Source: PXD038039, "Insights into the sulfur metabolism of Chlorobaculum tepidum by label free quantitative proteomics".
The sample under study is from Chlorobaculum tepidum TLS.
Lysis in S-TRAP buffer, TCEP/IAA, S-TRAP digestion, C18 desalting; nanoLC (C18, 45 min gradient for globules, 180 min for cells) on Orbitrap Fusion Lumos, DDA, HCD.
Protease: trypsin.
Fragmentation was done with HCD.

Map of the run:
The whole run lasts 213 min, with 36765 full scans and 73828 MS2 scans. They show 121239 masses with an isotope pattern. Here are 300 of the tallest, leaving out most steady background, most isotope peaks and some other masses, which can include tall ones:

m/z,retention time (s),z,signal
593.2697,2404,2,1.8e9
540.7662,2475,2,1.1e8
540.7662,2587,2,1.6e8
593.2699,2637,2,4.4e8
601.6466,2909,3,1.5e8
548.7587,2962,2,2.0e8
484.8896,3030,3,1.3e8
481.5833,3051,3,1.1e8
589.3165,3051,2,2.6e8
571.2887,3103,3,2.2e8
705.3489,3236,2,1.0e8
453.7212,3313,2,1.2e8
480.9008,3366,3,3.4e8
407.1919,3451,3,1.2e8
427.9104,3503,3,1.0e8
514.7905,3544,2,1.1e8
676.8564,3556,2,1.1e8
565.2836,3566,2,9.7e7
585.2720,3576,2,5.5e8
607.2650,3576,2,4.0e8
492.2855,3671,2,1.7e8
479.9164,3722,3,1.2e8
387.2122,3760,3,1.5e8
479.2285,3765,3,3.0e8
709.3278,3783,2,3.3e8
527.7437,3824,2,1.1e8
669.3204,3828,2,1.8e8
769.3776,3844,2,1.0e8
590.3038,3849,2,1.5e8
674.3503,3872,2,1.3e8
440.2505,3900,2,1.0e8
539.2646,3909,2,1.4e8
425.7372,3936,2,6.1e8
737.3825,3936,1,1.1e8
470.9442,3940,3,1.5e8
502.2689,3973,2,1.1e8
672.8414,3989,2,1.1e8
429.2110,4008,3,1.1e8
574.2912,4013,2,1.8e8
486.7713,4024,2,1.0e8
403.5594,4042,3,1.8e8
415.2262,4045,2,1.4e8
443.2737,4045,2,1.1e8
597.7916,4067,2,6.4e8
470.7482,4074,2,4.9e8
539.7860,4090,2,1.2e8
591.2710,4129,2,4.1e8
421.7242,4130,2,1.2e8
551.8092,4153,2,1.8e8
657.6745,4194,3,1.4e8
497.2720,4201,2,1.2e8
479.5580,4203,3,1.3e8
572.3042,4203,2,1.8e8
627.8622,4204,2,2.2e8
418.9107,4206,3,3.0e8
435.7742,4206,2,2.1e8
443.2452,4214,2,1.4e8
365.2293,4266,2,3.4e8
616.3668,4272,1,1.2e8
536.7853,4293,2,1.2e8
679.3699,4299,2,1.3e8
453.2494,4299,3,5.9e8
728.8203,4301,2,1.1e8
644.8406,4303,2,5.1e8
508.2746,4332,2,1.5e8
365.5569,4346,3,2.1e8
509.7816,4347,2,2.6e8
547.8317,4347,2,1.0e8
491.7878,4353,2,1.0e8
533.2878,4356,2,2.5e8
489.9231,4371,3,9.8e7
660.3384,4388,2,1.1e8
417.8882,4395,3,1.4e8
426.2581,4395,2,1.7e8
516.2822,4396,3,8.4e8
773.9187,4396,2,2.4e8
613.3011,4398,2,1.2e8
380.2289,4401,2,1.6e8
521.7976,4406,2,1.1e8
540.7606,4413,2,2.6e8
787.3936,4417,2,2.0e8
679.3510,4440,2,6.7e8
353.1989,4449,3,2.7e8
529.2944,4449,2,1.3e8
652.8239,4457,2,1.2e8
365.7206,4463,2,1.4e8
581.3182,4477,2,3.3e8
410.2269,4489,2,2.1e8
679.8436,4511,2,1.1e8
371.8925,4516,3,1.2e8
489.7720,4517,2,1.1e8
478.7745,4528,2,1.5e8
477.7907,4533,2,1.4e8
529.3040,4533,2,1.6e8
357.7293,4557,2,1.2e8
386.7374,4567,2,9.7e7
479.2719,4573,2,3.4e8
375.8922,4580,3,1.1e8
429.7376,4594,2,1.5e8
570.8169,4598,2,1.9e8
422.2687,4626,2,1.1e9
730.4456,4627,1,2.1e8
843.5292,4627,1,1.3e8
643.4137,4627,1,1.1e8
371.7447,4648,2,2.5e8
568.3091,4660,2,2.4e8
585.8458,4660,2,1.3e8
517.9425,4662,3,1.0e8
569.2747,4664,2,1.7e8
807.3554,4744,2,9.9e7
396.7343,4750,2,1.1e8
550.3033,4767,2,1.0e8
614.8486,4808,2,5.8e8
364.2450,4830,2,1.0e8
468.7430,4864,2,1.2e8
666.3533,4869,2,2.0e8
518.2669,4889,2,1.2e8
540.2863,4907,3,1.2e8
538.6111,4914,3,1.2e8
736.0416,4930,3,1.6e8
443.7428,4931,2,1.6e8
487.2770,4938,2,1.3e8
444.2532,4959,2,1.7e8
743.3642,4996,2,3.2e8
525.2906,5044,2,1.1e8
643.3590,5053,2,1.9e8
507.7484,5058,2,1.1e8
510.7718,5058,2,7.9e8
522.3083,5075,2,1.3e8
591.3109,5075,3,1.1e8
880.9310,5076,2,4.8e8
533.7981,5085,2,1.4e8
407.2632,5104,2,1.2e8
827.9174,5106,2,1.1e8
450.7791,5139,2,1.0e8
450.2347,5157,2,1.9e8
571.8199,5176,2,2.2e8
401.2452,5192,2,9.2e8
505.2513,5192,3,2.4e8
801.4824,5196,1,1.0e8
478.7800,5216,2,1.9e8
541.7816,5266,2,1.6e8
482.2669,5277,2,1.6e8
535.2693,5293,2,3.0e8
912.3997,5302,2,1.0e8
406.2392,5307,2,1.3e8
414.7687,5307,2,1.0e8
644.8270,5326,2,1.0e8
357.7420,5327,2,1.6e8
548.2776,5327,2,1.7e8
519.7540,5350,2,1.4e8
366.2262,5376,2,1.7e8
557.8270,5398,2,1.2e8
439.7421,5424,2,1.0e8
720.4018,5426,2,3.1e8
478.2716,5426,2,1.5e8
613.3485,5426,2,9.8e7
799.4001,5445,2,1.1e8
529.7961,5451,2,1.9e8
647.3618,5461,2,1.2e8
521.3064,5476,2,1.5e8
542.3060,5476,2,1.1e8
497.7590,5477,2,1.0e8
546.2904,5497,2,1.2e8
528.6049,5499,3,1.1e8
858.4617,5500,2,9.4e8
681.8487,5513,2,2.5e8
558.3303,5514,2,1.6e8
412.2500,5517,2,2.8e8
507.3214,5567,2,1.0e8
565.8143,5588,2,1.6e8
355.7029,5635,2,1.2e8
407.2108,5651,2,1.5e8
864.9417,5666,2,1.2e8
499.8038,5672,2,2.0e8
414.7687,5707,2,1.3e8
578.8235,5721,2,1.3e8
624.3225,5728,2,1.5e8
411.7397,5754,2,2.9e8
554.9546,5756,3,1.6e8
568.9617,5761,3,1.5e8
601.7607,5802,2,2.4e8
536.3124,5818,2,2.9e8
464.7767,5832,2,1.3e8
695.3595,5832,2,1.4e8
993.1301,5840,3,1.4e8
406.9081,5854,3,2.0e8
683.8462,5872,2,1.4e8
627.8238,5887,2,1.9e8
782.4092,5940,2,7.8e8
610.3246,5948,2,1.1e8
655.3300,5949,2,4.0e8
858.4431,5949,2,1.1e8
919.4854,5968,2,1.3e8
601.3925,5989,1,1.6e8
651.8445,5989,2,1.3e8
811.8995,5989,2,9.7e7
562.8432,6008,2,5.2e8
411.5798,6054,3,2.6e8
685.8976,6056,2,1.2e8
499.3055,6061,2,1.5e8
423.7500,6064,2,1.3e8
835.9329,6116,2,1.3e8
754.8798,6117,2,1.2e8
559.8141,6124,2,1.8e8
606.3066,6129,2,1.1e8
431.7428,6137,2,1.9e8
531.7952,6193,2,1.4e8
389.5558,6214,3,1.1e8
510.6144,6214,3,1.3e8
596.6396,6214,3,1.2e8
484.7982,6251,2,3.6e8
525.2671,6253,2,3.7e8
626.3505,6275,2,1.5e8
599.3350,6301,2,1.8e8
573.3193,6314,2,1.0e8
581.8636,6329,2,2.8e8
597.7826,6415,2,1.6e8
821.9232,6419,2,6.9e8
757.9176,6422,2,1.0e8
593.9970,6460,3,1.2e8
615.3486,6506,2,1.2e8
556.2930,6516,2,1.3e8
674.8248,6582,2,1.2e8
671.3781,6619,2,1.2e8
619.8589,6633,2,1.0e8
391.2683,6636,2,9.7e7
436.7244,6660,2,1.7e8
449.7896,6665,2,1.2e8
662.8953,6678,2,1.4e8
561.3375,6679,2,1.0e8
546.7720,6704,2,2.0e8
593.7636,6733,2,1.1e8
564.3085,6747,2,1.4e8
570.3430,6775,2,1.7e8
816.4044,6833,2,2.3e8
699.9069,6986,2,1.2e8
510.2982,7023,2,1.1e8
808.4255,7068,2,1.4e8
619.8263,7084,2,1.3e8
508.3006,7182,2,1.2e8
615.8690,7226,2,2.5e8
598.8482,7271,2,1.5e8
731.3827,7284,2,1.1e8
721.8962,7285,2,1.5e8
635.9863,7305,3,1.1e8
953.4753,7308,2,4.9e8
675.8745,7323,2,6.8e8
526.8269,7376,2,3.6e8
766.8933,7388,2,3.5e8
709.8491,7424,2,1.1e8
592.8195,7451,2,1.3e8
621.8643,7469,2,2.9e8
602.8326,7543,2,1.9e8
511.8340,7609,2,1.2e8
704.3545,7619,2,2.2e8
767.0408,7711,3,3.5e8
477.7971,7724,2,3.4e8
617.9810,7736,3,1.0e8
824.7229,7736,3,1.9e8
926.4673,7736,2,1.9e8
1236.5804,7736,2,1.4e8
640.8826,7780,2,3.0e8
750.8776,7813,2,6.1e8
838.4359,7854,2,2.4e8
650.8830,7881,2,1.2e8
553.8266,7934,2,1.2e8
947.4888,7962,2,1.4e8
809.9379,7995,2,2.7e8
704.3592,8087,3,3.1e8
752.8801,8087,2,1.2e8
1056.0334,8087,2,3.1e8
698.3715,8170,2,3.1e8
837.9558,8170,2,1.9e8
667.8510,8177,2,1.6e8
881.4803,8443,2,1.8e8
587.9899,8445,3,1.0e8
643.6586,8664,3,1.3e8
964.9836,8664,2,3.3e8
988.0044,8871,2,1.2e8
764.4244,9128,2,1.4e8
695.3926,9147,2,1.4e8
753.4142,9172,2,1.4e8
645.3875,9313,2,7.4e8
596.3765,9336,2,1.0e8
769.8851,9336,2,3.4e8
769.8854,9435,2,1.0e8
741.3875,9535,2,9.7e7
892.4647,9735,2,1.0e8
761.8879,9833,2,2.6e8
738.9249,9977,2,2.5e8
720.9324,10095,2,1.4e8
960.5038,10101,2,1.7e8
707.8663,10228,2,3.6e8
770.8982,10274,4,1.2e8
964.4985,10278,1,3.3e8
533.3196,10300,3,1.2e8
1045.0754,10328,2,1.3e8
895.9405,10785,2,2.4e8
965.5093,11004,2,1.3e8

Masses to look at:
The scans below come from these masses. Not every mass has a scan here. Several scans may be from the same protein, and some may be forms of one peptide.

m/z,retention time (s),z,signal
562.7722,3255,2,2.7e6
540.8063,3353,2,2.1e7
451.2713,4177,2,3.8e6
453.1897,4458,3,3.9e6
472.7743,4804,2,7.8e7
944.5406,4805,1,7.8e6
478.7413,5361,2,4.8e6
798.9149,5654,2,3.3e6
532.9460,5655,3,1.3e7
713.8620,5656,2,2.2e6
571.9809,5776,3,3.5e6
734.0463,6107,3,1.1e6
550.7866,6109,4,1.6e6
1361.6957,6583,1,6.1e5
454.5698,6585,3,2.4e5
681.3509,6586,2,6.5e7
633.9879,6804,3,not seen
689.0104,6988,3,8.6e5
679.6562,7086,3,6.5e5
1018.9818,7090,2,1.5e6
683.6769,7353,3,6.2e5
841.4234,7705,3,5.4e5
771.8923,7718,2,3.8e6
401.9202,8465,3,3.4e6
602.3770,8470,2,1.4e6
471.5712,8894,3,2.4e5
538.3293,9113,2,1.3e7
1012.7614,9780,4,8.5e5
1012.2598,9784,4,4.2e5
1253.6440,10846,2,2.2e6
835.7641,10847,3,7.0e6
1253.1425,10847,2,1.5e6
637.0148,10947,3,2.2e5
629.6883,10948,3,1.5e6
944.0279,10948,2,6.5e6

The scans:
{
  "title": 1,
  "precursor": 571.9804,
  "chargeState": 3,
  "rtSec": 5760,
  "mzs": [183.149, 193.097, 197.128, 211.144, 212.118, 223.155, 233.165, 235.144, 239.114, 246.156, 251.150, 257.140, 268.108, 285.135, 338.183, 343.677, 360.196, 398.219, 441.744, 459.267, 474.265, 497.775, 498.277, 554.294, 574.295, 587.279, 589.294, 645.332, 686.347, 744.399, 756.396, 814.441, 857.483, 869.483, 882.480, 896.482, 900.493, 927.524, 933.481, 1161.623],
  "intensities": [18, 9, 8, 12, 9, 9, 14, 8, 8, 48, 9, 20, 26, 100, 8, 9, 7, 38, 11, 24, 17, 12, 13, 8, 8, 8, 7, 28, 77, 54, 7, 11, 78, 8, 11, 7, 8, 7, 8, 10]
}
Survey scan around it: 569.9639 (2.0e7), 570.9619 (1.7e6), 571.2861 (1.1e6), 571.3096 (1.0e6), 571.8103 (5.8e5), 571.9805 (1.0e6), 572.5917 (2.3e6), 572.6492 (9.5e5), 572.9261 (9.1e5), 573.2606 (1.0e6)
Putative peptide: KNNPVYALKPDLDAR
Confidence: high
Protein: DsrH protein (dsrH, Q8KE35)
Peak labels: y2 246.156; y4 474.265; y5 589.294; y6 686.347; y6²⁺ 343.677; y7 814.441; y8 927.524; y10 1161.623; b8 900.493; b8-H2O 882.480; b8-H2O²⁺ 441.744

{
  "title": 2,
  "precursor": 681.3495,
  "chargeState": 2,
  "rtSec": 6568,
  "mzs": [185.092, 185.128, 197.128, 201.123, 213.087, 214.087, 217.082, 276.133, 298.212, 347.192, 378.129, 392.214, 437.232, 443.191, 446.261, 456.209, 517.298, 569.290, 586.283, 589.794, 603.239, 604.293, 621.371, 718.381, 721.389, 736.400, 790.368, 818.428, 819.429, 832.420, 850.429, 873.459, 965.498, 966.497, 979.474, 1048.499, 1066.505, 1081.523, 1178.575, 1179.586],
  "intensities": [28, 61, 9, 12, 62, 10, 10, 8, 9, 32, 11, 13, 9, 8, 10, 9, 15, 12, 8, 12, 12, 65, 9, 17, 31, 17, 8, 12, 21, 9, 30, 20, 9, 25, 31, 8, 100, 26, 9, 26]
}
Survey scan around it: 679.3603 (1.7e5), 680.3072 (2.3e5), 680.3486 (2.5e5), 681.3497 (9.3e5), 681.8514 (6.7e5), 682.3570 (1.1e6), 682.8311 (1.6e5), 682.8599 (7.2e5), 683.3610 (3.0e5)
Putative peptide: IAPDFTLPDSTGK
Confidence: fairly high
Protein: thioredoxin-dependent peroxiredoxin (bcp-2, Q8KAZ7)
Peak labels: y4 392.214; y6 604.293; y8 818.428; y9 965.498; b2 185.128; y6-H2O 586.283

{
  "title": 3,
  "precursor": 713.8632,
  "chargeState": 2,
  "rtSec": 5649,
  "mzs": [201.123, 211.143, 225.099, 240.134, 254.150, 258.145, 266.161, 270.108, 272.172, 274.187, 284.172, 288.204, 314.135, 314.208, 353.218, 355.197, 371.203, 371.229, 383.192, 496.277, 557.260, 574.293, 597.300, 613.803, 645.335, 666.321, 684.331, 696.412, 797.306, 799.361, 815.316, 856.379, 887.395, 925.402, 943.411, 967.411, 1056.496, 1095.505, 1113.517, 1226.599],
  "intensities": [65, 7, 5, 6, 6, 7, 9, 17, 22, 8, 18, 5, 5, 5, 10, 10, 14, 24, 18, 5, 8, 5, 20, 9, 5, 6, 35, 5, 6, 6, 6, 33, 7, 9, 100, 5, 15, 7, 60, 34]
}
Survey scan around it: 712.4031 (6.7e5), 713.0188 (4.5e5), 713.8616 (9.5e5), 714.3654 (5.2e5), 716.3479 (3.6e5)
Putative peptide: TVIGISGDSPESHK
Confidence: high
Protein: thioredoxin-dependent peroxiredoxin (bcp-2, Q8KAZ7)
Peak labels: y2 284.172; y3 371.203; y5 597.300; y6 684.331; y7 799.361; y8 856.379; y9 943.411; y10 1056.496; y11 1113.517; y11²⁺ 557.260; y12 1226.599; y12²⁺ 613.803; b2 201.123; b3 314.208; b4 371.229; y2-H2O 266.161; y6-H2O 666.321; y9-H2O 925.402; y11-H2O 1095.505; b4-H2O 353.218; internal-SH 225.099; internal-GIS-H2O 240.134; internal-GIS 258.145; internal-SPE 314.135

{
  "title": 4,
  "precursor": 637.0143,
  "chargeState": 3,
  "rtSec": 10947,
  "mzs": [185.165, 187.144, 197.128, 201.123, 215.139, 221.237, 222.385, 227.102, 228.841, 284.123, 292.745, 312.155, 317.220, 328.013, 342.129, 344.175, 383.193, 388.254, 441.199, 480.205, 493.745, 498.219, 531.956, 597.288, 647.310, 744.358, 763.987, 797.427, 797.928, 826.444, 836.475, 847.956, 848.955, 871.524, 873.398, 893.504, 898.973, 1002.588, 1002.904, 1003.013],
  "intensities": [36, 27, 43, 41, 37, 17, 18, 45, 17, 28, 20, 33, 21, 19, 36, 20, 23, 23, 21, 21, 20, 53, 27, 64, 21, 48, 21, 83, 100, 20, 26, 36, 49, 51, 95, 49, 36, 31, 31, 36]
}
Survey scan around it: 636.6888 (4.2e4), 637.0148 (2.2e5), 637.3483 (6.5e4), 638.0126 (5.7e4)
Putative peptide: ITTPEDVFIGEAILAGLK plus a sodium ion in place of a proton (+21.982 Da), site not determined
Confidence: low
Protein: 2-C-methyl-D-erythritol 4-phosphate cytidylyltransferase (ispD, Q8KCU3), if the peptide is right
Peak labels: y3 317.220; y4 388.254; y8 836.475; y9 893.504; y15²⁺ 797.427; y15³⁺ 531.956; y16²⁺ 847.956; b2 215.139; b2-H2O 197.128; a2 187.144; internal-PED 342.129; internal-PEDV 441.199; y15²⁺ iso1 797.928

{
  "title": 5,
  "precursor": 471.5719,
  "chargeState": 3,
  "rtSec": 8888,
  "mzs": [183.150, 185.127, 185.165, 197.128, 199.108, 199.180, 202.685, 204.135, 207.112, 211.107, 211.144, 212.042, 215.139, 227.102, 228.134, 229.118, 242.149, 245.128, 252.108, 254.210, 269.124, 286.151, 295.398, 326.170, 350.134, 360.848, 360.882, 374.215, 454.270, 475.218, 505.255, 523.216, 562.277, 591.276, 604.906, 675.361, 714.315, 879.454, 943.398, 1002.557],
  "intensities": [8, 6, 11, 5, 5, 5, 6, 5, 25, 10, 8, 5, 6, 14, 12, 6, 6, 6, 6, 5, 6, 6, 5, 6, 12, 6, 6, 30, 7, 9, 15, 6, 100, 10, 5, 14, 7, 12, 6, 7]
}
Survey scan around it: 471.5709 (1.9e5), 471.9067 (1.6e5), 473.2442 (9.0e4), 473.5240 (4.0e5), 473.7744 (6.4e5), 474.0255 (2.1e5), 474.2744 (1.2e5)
Putative peptide: AYDALGFLGMAQR
Confidence: high
Protein: thioredoxin-dependent peroxiredoxin (bcp-2, Q8KAZ7)
Peak labels: y3 374.215; y4 505.255; y5 562.277; y6 675.361; y8 879.454; b3 350.134; b6 591.276; y2-NH3 286.151; a2 207.112; internal-AL 185.127; internal-ALG 242.149

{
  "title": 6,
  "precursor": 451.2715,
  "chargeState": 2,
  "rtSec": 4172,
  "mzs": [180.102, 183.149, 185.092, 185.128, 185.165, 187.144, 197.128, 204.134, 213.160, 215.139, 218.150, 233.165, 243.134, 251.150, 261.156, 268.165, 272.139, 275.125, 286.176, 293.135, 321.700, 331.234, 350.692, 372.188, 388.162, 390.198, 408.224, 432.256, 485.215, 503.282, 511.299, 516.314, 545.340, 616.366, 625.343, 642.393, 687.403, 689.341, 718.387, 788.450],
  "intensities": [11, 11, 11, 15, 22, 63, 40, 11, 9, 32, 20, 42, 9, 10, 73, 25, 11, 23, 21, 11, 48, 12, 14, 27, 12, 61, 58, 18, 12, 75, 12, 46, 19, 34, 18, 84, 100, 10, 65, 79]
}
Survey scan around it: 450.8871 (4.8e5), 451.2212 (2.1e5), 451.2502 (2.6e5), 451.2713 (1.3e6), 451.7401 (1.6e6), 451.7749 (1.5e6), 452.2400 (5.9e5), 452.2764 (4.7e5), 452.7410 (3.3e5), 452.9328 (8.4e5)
Putative peptide: ITAIIEGGK
Confidence: high
Protein: 2-C-methyl-D-erythritol 4-phosphate cytidylyltransferase (ispD, Q8KCU3)
Peak labels: y2 204.134; y3 261.156; y4 390.198; y5 503.282; y6 616.366; y7 687.403; y8 788.450; b2 215.139; b3 286.176; y4-H2O 372.188; b2-H2O 197.128; b3-H2O 268.165; a2 187.144; internal-AI 185.128; internal-IE 243.134

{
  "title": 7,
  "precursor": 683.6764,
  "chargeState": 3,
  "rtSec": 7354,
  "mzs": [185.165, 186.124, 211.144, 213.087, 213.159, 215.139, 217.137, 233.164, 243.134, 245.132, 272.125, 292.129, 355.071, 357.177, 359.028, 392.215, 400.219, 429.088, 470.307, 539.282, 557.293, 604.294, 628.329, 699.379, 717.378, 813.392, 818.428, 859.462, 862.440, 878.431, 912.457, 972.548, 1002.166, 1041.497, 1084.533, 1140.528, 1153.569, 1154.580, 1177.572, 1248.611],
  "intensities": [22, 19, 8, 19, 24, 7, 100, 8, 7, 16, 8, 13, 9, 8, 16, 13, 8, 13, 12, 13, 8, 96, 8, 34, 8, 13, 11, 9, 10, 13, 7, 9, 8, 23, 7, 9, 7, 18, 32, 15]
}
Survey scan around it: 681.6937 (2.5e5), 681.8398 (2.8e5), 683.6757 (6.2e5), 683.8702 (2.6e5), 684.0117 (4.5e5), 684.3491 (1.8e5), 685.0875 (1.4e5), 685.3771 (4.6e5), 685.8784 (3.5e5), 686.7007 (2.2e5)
Compared with scan 2, this peptide measures about 687.32 Da heavier. The peaks in common include that scan's y4, y6 and y8.
Putative peptide: MIEEGKIAPDFTLPDSTGK
Confidence: fairly high
Protein: thioredoxin-dependent peroxiredoxin (bcp-2, Q8KAZ7)
Peak labels: y4 392.215; y6 604.294; y7 717.378; y8 818.428; y11 1177.572; y12 1248.611; b2 245.132; b10 1084.533; y2-H2O 186.124; a2 217.137; internal-LP 211.144; internal-PD 213.087; internal-TL 215.139; internal-IE 243.134

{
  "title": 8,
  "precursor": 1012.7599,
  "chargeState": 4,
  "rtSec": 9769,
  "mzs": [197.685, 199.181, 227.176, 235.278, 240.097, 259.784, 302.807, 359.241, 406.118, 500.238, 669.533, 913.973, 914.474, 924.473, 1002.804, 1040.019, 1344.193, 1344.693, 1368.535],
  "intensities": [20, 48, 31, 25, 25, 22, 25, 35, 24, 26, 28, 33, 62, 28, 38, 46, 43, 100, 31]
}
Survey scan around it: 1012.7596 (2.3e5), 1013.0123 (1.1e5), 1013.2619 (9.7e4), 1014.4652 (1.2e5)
Putative peptide: LIEQEIENSGVM(ox)PDAILVHDGARPFIQPEEIDDIAR picked at isotope +2
Confidence: low
Protein: 2-C-methyl-D-erythritol 4-phosphate cytidylyltransferase (ispD, Q8KCU3), if the peptide is right
Peak labels: y3 359.241; y16²⁺ 913.973; y18²⁺ 1040.019; y24²⁺ 1344.193; b2 227.176; a2 199.181; internal-IEQE 500.238; y16²⁺ iso1 914.474; y24²⁺ iso1 1344.693

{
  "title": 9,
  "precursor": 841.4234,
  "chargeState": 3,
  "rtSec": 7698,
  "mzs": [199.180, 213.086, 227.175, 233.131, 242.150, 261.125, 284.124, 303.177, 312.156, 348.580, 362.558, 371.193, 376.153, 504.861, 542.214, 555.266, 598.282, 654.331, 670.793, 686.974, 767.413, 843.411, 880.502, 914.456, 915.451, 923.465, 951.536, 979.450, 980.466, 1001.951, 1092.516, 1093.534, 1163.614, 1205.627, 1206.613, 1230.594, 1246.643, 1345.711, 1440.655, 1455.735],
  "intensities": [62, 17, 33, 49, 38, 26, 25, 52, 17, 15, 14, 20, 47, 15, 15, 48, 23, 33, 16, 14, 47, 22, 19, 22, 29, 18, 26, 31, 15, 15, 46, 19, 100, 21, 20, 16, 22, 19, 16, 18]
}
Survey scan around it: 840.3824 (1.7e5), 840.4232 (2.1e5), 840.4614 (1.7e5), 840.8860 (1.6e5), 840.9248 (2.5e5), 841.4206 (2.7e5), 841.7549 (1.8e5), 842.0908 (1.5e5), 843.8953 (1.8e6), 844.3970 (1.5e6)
Putative peptide: LIEQEIENSGVM(ox)PDAILVHDGAR
Confidence: fairly high
Protein: 2-C-methyl-D-erythritol 4-phosphate cytidylyltransferase (ispD, Q8KCU3)
Peak labels: y3 303.177; y5 555.266; y6 654.331; y7 767.413; y8 880.502; y9 951.536; y11 1163.614; b2 227.175; a2 199.180; internal-PDA 284.124; internal-IEQ 371.193

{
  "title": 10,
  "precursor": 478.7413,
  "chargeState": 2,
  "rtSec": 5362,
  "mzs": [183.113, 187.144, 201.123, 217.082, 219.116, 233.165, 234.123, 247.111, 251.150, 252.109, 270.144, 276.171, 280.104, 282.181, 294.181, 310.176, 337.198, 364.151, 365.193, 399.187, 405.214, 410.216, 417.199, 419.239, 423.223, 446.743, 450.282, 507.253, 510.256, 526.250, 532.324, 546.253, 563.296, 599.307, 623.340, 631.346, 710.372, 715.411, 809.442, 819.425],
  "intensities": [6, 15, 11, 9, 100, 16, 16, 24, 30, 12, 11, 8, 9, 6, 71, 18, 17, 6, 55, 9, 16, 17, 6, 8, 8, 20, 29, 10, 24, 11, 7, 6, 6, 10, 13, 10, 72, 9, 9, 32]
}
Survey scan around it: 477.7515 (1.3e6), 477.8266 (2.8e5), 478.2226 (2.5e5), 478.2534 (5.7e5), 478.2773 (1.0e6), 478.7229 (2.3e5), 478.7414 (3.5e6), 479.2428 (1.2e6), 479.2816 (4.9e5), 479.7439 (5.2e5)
Putative peptide: M(ox)VSLSEFK
Confidence: high
Protein: thioredoxin-dependent peroxiredoxin (bcp-2, Q8KAZ7)
Peak labels: y2 294.181; y3 423.223; y4 510.256; y5 623.340; y6 710.372; y7 809.442; b2 247.111; y2-H2O 276.171; y3-H2O 405.214; b2-CH4SO 183.113; b3-CH4SO 270.144; b6-CH4SO 599.307; a2 219.116; prec-CH4SO²⁺ 446.743; internal-SL 201.123; internal-SE 217.082; internal-SEF 364.151; internal-SLSE 417.199

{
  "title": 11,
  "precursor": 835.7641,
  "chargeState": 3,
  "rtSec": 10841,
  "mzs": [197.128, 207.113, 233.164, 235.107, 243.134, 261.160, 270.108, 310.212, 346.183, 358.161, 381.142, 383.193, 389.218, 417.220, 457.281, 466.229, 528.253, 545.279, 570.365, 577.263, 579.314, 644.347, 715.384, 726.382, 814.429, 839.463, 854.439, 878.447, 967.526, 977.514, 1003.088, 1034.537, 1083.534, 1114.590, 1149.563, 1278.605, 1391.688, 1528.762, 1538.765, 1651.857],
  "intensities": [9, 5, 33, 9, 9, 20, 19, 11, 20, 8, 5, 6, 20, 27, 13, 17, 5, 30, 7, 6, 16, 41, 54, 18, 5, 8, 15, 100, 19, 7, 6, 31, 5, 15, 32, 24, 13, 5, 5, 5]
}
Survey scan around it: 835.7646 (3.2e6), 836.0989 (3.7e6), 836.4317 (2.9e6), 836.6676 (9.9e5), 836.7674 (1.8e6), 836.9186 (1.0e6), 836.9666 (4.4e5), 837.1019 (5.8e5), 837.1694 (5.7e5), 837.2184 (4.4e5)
Putative peptide: FLQPGDPVLFIEDGVYAVQAGNR
Confidence: high
Protein: DsrH protein (dsrH, Q8KE35)
Peak labels: y3 346.183; y4 417.220; y5 545.279; y6 644.347; y7 715.384; y8 878.447; y9 977.514; y10 1034.537; y11 1149.563; y12 1278.605; y13 1391.688; y14 1538.765; y15 1651.857; b2 261.160; b3 389.218; b8 854.439; b9 967.526; b10 1114.590; b14 1528.762; y5-NH3 528.253; a2 233.164; internal-PV 197.128; internal-YA-CO 207.113; internal-YA 235.107; internal-IE 243.134; internal-PGD 270.108; internal-PVL 310.212; internal-IED 358.161; internal-PVLF 457.281; internal-PGDPV 466.229; internal-PVLFI 570.365; internal-PGDPVL 579.314

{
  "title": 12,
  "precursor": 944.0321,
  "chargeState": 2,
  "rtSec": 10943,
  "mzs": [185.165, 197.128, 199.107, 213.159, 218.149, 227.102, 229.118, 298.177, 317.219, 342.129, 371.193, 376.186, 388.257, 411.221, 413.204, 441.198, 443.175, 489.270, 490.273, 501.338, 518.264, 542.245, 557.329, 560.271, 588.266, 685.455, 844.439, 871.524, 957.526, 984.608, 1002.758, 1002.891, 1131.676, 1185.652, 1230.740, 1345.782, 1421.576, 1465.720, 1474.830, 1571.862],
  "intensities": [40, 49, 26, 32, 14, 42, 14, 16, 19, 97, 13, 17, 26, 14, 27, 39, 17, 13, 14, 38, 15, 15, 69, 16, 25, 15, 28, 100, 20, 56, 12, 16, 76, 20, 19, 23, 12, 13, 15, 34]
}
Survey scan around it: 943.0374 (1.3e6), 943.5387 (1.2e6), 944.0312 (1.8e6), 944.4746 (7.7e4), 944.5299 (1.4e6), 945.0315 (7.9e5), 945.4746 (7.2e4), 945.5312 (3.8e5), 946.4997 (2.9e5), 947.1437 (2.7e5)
Putative peptide: ITTPEDVFIGEAILAGLK
Confidence: fairly high
Protein: 2-C-methyl-D-erythritol 4-phosphate cytidylyltransferase (ispD, Q8KCU3)
Peak labels: y3 317.219; y4 388.257; y5 501.338; y7 685.455; y9 871.524; y10 984.608; y11 1131.676; y12 1230.740; y13 1345.782; y14 1474.830; y15 1571.862; y11-H2O²⁺ 557.329; b2-H2O 197.128; b3-H2O 298.177; internal-TP 199.107; internal-PE 227.102; internal-PED 342.129; internal-IGEA 371.193; internal-PEDV 441.198; internal-TPED 443.175; internal-PEDVF 588.266

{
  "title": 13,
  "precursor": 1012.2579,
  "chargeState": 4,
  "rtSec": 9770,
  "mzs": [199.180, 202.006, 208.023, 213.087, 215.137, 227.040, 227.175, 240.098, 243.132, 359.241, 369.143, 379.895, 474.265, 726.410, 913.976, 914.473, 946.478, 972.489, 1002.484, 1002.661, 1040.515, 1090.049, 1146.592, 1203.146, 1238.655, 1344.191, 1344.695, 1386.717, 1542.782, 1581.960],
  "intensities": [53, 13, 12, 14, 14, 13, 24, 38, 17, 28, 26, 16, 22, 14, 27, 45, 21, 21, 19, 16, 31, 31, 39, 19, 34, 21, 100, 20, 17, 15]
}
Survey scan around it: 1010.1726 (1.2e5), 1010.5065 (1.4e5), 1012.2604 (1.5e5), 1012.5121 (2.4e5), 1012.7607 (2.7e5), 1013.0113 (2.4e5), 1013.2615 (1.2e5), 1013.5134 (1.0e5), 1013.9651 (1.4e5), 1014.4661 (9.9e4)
Putative peptide: LIEQEIENSGVM(ox)PDAILVHDGARPFIQPEEIDDIAR
Confidence: low
Protein: 2-C-methyl-D-erythritol 4-phosphate cytidylyltransferase (ispD, Q8KCU3), if the peptide is right
Peak labels: y3 359.241; y4 474.265; y13 1542.782; y16²⁺ 913.976; y24²⁺ 1344.191; b2 227.175; b6 726.410; a2 199.180; y16²⁺ iso1 914.473

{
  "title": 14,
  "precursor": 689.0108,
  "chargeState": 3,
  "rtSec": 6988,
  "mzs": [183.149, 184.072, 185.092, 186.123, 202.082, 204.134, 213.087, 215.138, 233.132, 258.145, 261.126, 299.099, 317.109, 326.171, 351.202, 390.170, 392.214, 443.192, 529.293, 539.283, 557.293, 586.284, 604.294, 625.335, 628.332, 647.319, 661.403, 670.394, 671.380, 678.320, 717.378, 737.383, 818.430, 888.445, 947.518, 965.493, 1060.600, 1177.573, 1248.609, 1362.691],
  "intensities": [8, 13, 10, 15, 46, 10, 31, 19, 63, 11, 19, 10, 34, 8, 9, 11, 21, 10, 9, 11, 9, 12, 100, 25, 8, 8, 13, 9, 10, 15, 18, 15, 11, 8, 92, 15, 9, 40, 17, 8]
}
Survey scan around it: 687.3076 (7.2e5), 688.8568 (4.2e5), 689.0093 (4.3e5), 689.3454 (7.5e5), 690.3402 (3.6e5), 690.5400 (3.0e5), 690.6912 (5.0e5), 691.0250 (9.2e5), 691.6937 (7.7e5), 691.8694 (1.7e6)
Against scan 7, the neutral mass is about 16.00 Da heavier. The peaks in common include that scan's y4, y6, y7, y8, y11 and y12. Shifted by that mass: scan 7's b2 to 261.126.
Putative peptide: M(ox)IEEGKIAPDFTLPDSTGK
Confidence: high
Protein: thioredoxin-dependent peroxiredoxin (bcp-2, Q8KAZ7)
Peak labels: y2 204.134; y4 392.214; y6 604.294; y7 717.378; y8 818.430; y9 965.493; y11 1177.573; y12 1248.609; b2 261.126; b3 390.170; b8 888.445; y2-H2O 186.123; y6-H2O 586.284; b3-CH4SO 326.171; a2 233.132; internal-PD-CO 185.092; internal-PD 213.087; internal-TL 215.138

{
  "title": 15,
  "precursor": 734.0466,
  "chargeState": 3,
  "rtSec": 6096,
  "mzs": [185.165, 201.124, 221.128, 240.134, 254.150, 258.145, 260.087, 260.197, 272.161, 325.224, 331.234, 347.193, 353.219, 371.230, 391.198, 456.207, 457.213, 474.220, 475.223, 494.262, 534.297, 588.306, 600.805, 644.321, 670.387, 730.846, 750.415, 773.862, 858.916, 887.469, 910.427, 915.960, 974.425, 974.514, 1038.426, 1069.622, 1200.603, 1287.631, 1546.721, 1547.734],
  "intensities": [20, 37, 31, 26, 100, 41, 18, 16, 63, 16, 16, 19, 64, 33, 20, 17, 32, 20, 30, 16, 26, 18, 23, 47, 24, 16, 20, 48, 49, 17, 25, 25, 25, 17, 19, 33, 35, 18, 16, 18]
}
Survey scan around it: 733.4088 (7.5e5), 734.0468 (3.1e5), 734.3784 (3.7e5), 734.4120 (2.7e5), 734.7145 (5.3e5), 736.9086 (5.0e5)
Putative peptide: GITVIGISGDSPESHKQFAEK
Confidence: high
Protein: thioredoxin-dependent peroxiredoxin (bcp-2, Q8KAZ7)
Peak labels: y3 347.193; y4 494.262; y6 750.415; y7 887.469; y8 974.514; y10 1200.603; y10²⁺ 600.805; y11 1287.631; y11²⁺ 644.321; y14 1546.721; y14²⁺ 773.862; y16²⁺ 858.916; b3 272.161; b4 371.230; y2-H2O 258.145; b3-H2O 254.150; b4-H2O 353.219; internal-TV 201.124; internal-SGD 260.087; y14 iso1 1547.734

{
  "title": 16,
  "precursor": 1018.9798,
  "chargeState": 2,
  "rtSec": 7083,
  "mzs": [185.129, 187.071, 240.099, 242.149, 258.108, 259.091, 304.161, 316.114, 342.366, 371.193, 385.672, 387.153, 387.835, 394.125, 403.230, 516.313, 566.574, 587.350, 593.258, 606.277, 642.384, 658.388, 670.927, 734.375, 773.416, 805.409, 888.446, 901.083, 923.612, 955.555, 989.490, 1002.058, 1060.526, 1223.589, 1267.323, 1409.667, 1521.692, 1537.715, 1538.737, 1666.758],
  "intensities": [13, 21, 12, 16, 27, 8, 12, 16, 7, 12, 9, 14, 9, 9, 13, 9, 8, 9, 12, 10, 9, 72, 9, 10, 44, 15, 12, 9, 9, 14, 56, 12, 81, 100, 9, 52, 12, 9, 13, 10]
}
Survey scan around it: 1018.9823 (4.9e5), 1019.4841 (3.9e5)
Putative peptide: LAGEEQWYATDDAALVER
Confidence: high
Protein: 2-C-methyl-D-erythritol 4-phosphate cytidylyltransferase (ispD, Q8KCU3)
Peak labels: y2 304.161; y3 403.230; y4 516.313; y5 587.350; y6 658.388; y7 773.416; y8 888.446; y9 989.490; y10 1060.526; y11 1223.589; y12 1409.667; y13 1537.715; y14 1666.758; b2 185.129; b3 242.149; b4 371.193; internal-GE 187.071; internal-EQ-H2O 240.099; internal-EQ 258.108; internal-EE 259.091; internal-GEE 316.114; internal-EEQ 387.153

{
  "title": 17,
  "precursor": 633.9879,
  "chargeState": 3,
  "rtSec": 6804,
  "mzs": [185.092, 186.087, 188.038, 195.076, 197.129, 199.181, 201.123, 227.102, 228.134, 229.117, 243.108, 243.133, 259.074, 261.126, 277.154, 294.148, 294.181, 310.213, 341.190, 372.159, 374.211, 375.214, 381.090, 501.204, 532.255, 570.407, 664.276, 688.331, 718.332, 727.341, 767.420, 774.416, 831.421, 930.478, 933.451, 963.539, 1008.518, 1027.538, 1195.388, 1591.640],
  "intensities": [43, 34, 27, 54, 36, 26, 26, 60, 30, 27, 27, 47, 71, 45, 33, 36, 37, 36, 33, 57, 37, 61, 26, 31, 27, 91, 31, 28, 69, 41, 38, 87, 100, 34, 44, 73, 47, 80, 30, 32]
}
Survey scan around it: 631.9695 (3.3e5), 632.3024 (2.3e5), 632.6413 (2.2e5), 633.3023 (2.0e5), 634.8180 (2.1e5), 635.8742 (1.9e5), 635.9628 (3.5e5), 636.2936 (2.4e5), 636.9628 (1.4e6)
Putative peptide: QM(ox)LEIGGQPVIWHTM(ox)K
Confidence: fairly high
Protein: 2-C-methyl-D-erythritol 4-phosphate cytidylyltransferase (ispD, Q8KCU3)
Peak labels: y2 294.148; y4 532.255; y5 718.332; y6 831.421; y7 930.478; y8 1027.538; b6 688.331; y6-CH4SO 767.420; y8-CH4SO 963.539; b2-NH3 259.074; b3-NH3 372.159; b4-NH3 501.204; b7-H2O 727.341; internal-IGG 228.134; internal-GGQ 243.108; internal-PVI 310.213

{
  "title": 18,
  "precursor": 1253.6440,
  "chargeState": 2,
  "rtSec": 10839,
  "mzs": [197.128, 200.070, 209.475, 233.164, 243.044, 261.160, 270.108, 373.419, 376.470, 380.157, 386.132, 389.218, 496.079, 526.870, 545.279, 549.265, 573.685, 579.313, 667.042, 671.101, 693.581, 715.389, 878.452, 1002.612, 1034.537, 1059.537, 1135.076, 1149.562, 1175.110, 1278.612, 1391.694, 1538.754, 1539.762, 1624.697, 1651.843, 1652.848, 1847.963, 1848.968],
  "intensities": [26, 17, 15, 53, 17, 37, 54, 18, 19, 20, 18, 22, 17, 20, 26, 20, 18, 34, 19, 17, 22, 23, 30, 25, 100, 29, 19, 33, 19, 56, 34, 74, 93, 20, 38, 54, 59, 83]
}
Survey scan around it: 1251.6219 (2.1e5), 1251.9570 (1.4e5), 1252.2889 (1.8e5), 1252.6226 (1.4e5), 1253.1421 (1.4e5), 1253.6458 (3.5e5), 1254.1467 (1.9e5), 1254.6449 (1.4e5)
Putative peptide: FLQPGDPVLFIEDGVYAVQAGNR picked at isotope +1
Confidence: high
Protein: DsrH protein (dsrH, Q8KE35)
Peak labels: y5 545.279; y7 715.389; y8 878.452; y10 1034.537; y11 1149.562; y12 1278.612; y13 1391.694; y14 1538.754; y15 1651.843; y17 1847.963; b2 261.160; b3 389.218; a2 233.164; internal-PV 197.128; internal-PGD 270.108; internal-PGDPVL 579.313; y14 iso1 1539.762; y15 iso1 1652.848; y17 iso1 1848.968

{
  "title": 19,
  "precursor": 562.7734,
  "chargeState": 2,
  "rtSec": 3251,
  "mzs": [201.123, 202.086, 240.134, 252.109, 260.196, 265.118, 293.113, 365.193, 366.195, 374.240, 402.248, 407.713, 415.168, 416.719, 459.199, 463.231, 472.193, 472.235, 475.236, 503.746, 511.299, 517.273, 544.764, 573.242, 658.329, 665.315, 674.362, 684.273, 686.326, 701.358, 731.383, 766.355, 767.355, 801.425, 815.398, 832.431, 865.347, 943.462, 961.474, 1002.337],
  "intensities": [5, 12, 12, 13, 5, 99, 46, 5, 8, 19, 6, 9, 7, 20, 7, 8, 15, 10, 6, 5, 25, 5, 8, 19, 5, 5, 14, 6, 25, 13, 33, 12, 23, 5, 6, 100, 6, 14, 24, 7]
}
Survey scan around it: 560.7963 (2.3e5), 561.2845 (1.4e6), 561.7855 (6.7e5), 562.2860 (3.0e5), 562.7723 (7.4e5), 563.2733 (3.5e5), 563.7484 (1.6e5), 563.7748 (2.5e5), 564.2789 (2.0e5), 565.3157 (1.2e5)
Putative peptide: YETGYHNIK
Confidence: high
Protein: 2-C-methyl-D-erythritol 4-phosphate cytidylyltransferase (ispD, Q8KCU3)
Peak labels: y2 260.196; y3 374.240; y4 511.299; y5 674.362; y6 731.383; y6²⁺ 366.195; y7 832.431; y7²⁺ 416.719; y8 961.474; b2 293.113; b7 865.347; y7-NH3 815.398; y7-H2O²⁺ 407.713; y8-H2O 943.462; y8-H2O²⁺ 472.235; a2 265.118; internal-HN 252.109; internal-HNI 365.193; internal-TGYH 459.199; internal-GYHN 472.193

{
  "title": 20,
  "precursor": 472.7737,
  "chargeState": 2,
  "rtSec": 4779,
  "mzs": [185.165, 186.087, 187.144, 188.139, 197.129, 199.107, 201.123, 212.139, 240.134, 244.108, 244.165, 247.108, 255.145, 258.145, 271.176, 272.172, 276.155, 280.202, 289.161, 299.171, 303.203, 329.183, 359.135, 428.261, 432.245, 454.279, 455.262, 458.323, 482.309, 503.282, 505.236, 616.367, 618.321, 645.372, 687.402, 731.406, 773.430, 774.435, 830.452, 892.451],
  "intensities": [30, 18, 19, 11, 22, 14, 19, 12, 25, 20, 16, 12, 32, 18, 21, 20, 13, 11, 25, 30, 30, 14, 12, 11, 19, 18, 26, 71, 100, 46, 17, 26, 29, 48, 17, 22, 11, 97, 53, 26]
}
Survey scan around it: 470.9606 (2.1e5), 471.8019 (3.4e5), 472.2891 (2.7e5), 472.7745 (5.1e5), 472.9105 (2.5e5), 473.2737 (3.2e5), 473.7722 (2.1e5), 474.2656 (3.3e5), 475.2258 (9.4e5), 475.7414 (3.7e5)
Putative peptide: GISAIAEGVK
Confidence: high
Protein: DsrH protein (dsrH, Q8KE35)
Peak labels: y3 303.203; y4 432.245; y5 503.282; y6 616.367; y7 687.402; y8 774.435; b3 258.145; b4 329.183; b3-H2O 240.134
Another precursor seems to contribute: IGQYPLPR, charge 2, m/z 472.27; its peaks: y2 272.172; b3 299.171; y4 482.309; y5 645.372; y6 773.430; y7 830.452

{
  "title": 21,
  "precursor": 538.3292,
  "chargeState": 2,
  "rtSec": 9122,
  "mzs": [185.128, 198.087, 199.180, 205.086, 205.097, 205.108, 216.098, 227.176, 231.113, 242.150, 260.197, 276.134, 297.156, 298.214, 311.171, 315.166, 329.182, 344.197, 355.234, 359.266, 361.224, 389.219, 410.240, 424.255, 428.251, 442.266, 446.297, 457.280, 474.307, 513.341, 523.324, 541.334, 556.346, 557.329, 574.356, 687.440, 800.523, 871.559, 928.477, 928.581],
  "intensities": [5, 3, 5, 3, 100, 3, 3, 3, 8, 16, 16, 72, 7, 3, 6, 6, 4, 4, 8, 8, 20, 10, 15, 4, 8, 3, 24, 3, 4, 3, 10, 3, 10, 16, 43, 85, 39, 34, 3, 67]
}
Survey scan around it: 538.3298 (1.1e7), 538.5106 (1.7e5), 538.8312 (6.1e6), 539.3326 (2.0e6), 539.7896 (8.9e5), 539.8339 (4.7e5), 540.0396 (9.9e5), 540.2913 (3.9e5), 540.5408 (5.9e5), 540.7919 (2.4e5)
Putative peptide: FGALIQSVLK
Confidence: high
Protein: DsrH protein (dsrH, Q8KE35)
Peak labels: y2 260.197; y3 359.266; y4 446.297; y5 574.356; y6 687.440; y7 800.523; y8 871.559; y9 928.581; b2 205.097; b3 276.134; b4 389.219; y5-H2O 556.346; y5-NH3 557.329; a4 361.224; internal-AL 185.128; internal-QS-H2O 198.087; internal-LI-CO 199.180; internal-QS 216.098; internal-LI 227.176; internal-IQ 242.150; internal-QSV-H2O 297.156; internal-ALI 298.214; internal-IQS-H2O 311.171; internal-QSV 315.166; internal-IQS 329.182; internal-LIQ 355.234; internal-IQSV 428.251; internal-LIQS 442.266

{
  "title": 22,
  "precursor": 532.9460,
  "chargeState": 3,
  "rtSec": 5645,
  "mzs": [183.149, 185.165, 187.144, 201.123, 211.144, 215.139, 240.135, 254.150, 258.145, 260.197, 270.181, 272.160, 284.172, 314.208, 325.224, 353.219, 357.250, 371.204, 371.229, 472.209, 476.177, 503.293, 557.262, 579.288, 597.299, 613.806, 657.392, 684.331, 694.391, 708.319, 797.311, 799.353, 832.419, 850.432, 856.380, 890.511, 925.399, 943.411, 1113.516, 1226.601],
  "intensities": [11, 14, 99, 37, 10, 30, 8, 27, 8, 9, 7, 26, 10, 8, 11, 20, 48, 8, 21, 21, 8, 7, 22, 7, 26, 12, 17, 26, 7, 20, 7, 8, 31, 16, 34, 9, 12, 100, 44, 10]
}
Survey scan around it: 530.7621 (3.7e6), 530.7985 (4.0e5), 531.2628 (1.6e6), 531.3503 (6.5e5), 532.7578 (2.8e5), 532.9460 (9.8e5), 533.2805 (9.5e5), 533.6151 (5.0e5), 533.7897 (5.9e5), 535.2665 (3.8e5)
Relative to scan 3, the neutral mass is about 170.10 Da heavier. The two peak together, so the shorter may have broken off the longer in the ion source. Shared peaks include scan 3's y6, y7, y8, y9, y11, y11²⁺, y12 and y12²⁺. Shifted by that mass: that scan's b2 to 371.229 (b4 here).
Putative peptide: GITVIGISGDSPESHK
Confidence: high
Protein: thioredoxin-dependent peroxiredoxin (bcp-2, Q8KAZ7)
Peak labels: y2 284.172; y3 371.204; y5 597.299; y6 684.331; y7 799.353; y8 856.380; y9 943.411; y9²⁺ 472.209; y11 1113.516; y11²⁺ 557.262; y12 1226.601; y12²⁺ 613.806; b3 272.160; b4 371.229; y5-H2O 579.288; y9-H2O 925.399; b3-H2O 254.150; b4-H2O 353.219; internal-IT-CO 187.144; internal-TV 201.123; internal-IT 215.139; internal-GIS-H2O 240.135; internal-GIS 258.145; internal-VIG 270.181; internal-ITV 314.208

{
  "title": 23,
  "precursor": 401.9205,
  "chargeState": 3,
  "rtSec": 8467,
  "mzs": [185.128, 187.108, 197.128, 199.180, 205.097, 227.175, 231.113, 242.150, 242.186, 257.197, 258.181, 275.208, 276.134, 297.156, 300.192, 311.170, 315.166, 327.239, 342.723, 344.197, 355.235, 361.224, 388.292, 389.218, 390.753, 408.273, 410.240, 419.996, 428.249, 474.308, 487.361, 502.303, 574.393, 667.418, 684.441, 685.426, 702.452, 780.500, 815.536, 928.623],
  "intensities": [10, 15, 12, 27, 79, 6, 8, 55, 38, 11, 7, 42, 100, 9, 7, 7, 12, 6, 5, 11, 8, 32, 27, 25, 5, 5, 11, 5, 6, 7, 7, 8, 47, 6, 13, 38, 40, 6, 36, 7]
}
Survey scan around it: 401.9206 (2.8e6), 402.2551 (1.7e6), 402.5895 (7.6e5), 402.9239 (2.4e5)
Against scan 21, the neutral mass is about 128.10 Da heavier. Shared peaks include that scan's b2, b3 and b4. Moved by the same mass: that scan's y2 to 388.292 (y3 here), y3 to 487.361 (y4 here), y4 to 574.393 (y5 here), y5 to 702.452 (y6 here), y6 to 815.536 (y7 here).
Putative peptide: FGALIQSVLKK
Confidence: high
Protein: DsrH protein (dsrH, Q8KE35)
Peak labels: y2 275.208; y3 388.292; y4 487.361; y5 574.393; y6 702.452; y7 815.536; y7²⁺ 408.273; y8 928.623; b2 205.097; b3 276.134; b4 389.218; b5 502.303; y2-H2O 257.197; y2-NH3 258.181; y6-H2O 684.441; y6-NH3 685.426; y6-H2O²⁺ 342.723; a4 361.224; a5 474.308; internal-AL 185.128; internal-SV 187.108; internal-LI-CO 199.180; internal-LI 227.175; internal-IQ 242.150; internal-LK 242.186; internal-QSV-H2O 297.156; internal-SVL 300.192; internal-QSV 315.166; internal-LIQ 355.235; internal-IQSV 428.249

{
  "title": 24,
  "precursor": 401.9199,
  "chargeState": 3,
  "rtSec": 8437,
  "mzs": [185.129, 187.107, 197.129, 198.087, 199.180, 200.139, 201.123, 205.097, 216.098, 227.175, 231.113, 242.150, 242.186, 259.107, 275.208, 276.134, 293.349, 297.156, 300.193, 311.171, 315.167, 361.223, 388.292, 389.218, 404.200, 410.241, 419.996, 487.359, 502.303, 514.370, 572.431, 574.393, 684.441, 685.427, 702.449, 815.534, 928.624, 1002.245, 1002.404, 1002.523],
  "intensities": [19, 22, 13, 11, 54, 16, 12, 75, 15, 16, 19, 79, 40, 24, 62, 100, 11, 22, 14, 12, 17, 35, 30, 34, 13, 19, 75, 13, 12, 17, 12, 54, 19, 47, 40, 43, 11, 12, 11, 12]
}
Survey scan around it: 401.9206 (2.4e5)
The same precursor as scan 23. Shared peaks include that scan's b5, y2, y3, y4, y5, y6, y7 and y8.
Putative peptide: FGALIQSVLKK
Confidence: high
Protein: DsrH protein (dsrH, Q8KE35)
Peak labels: y2 275.208; y3 388.292; y4 487.359; y5 574.393; y6 702.449; y7 815.534; y8 928.624; b2 205.097; b3 276.134; b4 389.218; b5 502.303; y6-H2O 684.441; y6-NH3 685.427; a4 361.223; internal-AL 185.129; internal-SV 187.107; internal-QS-H2O 198.087; internal-LI-CO 199.180; internal-QS 216.098; internal-LI 227.175; internal-IQ 242.150; internal-LK 242.186; internal-QSV-H2O 297.156; internal-SVL 300.193; internal-QSV 315.167

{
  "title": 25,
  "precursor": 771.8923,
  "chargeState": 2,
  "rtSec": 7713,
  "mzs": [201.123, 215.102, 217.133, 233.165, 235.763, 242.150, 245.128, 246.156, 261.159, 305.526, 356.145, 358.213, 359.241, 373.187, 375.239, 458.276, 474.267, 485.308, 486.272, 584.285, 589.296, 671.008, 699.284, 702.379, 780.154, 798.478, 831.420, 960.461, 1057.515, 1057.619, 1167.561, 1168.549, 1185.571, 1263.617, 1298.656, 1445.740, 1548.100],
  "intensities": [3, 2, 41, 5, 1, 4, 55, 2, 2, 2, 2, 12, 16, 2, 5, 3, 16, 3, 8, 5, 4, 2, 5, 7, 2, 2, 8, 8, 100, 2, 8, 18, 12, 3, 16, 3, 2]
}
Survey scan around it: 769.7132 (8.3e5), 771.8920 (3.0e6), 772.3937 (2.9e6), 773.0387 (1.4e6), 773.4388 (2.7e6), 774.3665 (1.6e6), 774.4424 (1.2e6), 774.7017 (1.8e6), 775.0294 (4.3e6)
Putative peptide: PFIQPEEIDDIAR
Confidence: high
Protein: 2-C-methyl-D-erythritol 4-phosphate cytidylyltransferase (ispD, Q8KCU3)
Peak labels: y2 246.156; y3 359.241; y4 474.267; y5 589.296; y6 702.379; y7 831.420; y8 960.461; y9 1057.515; y10 1185.571; y11 1298.656; y12 1445.740; b2 245.128; b3 358.213; b4 486.272; y10-H2O 1167.561; y10-NH3 1168.549; y10-H2O²⁺ 584.285; a2 217.133; a4 458.276; internal-FI-CO 233.165; internal-IQ 242.150; internal-FI 261.159; internal-PEE 356.145; internal-PEEIDD 699.284

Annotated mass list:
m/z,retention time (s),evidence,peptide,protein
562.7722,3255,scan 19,YETGYHNIK,ispD
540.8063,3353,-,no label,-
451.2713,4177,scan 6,ITAIIEGGK,ispD
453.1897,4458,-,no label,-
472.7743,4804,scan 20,GISAIAEGVK,dsrH
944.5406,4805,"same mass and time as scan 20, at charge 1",GISAIAEGVK,dsrH
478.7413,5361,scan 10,M(ox)VSLSEFK,bcp-2
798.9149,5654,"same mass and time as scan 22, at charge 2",GITVIGISGDSPESHK,bcp-2
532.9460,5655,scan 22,GITVIGISGDSPESHK,bcp-2
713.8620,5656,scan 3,TVIGISGDSPESHK,bcp-2
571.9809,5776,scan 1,KNNPVYALKPDLDAR,dsrH
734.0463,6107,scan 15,GITVIGISGDSPESHKQFAEK,bcp-2
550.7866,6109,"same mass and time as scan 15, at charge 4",GITVIGISGDSPESHKQFAEK,bcp-2
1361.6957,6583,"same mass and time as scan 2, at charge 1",IAPDFTLPDSTGK,bcp-2
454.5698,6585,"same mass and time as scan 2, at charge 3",IAPDFTLPDSTGK,bcp-2
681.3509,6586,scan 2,IAPDFTLPDSTGK,bcp-2
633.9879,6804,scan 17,QM(ox)LEIGGQPVIWHTM(ox)K,ispD
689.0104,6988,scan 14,M(ox)IEEGKIAPDFTLPDSTGK,bcp-2
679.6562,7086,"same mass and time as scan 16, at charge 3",LAGEEQWYATDDAALVER,ispD
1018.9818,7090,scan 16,LAGEEQWYATDDAALVER,ispD
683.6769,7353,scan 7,MIEEGKIAPDFTLPDSTGK,bcp-2
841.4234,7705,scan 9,LIEQEIENSGVM(ox)PDAILVHDGAR,ispD
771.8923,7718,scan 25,PFIQPEEIDDIAR,ispD
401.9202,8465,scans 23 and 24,FGALIQSVLKK,dsrH
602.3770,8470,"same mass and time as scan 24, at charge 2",FGALIQSVLKK,dsrH
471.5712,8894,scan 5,AYDALGFLGMAQR,bcp-2
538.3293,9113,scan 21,FGALIQSVLK,dsrH
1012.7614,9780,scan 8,LIEQEIENSGVM(ox)PDAILVHDGARPFIQPEEIDDIAR picked at isotope +2 (uncertain),"ispD, if the peptide is right"
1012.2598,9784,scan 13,LIEQEIENSGVM(ox)PDAILVHDGARPFIQPEEIDDIAR (uncertain),"ispD, if the peptide is right"
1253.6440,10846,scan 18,FLQPGDPVLFIEDGVYAVQAGNR picked at isotope +1,dsrH
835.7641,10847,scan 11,FLQPGDPVLFIEDGVYAVQAGNR,dsrH
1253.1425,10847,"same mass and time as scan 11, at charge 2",FLQPGDPVLFIEDGVYAVQAGNR,dsrH
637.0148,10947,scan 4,ITTPEDVFIGEAILAGLK with a sodium ion in place of a proton (+21.982 Da) (unlocalised) (only a guess),"ispD, if the peptide is right"
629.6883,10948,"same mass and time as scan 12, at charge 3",ITTPEDVFIGEAILAGLK,ispD
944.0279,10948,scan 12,ITTPEDVFIGEAILAGLK,ispD

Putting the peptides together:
- Scans 1, 11, 18, 20, 21, 23 and 24: 5 peptides of DsrH protein (dsrH, Q8KE35). These scans cover residues 21-78 of its 98 residues.
- Scans 2, 3, 5, 7, 10, 14, 15 and 22: 7 peptides of thioredoxin-dependent peroxiredoxin (bcp-2, Q8KAZ7). These scans cover residues 1-27, 62-82 and 100-112 of its 148 residues.
- Scans 6, 9, 12, 16, 17, 19 and 25: 7 peptides of 2-C-methyl-D-erythritol 4-phosphate cytidylyltransferase (ispD, Q8KCU3). These scans cover residues 25-40, 75-83, 95-130, 187-204 and 214-240 of its 246 residues. Scans 4, 8 and 13 may belong here too.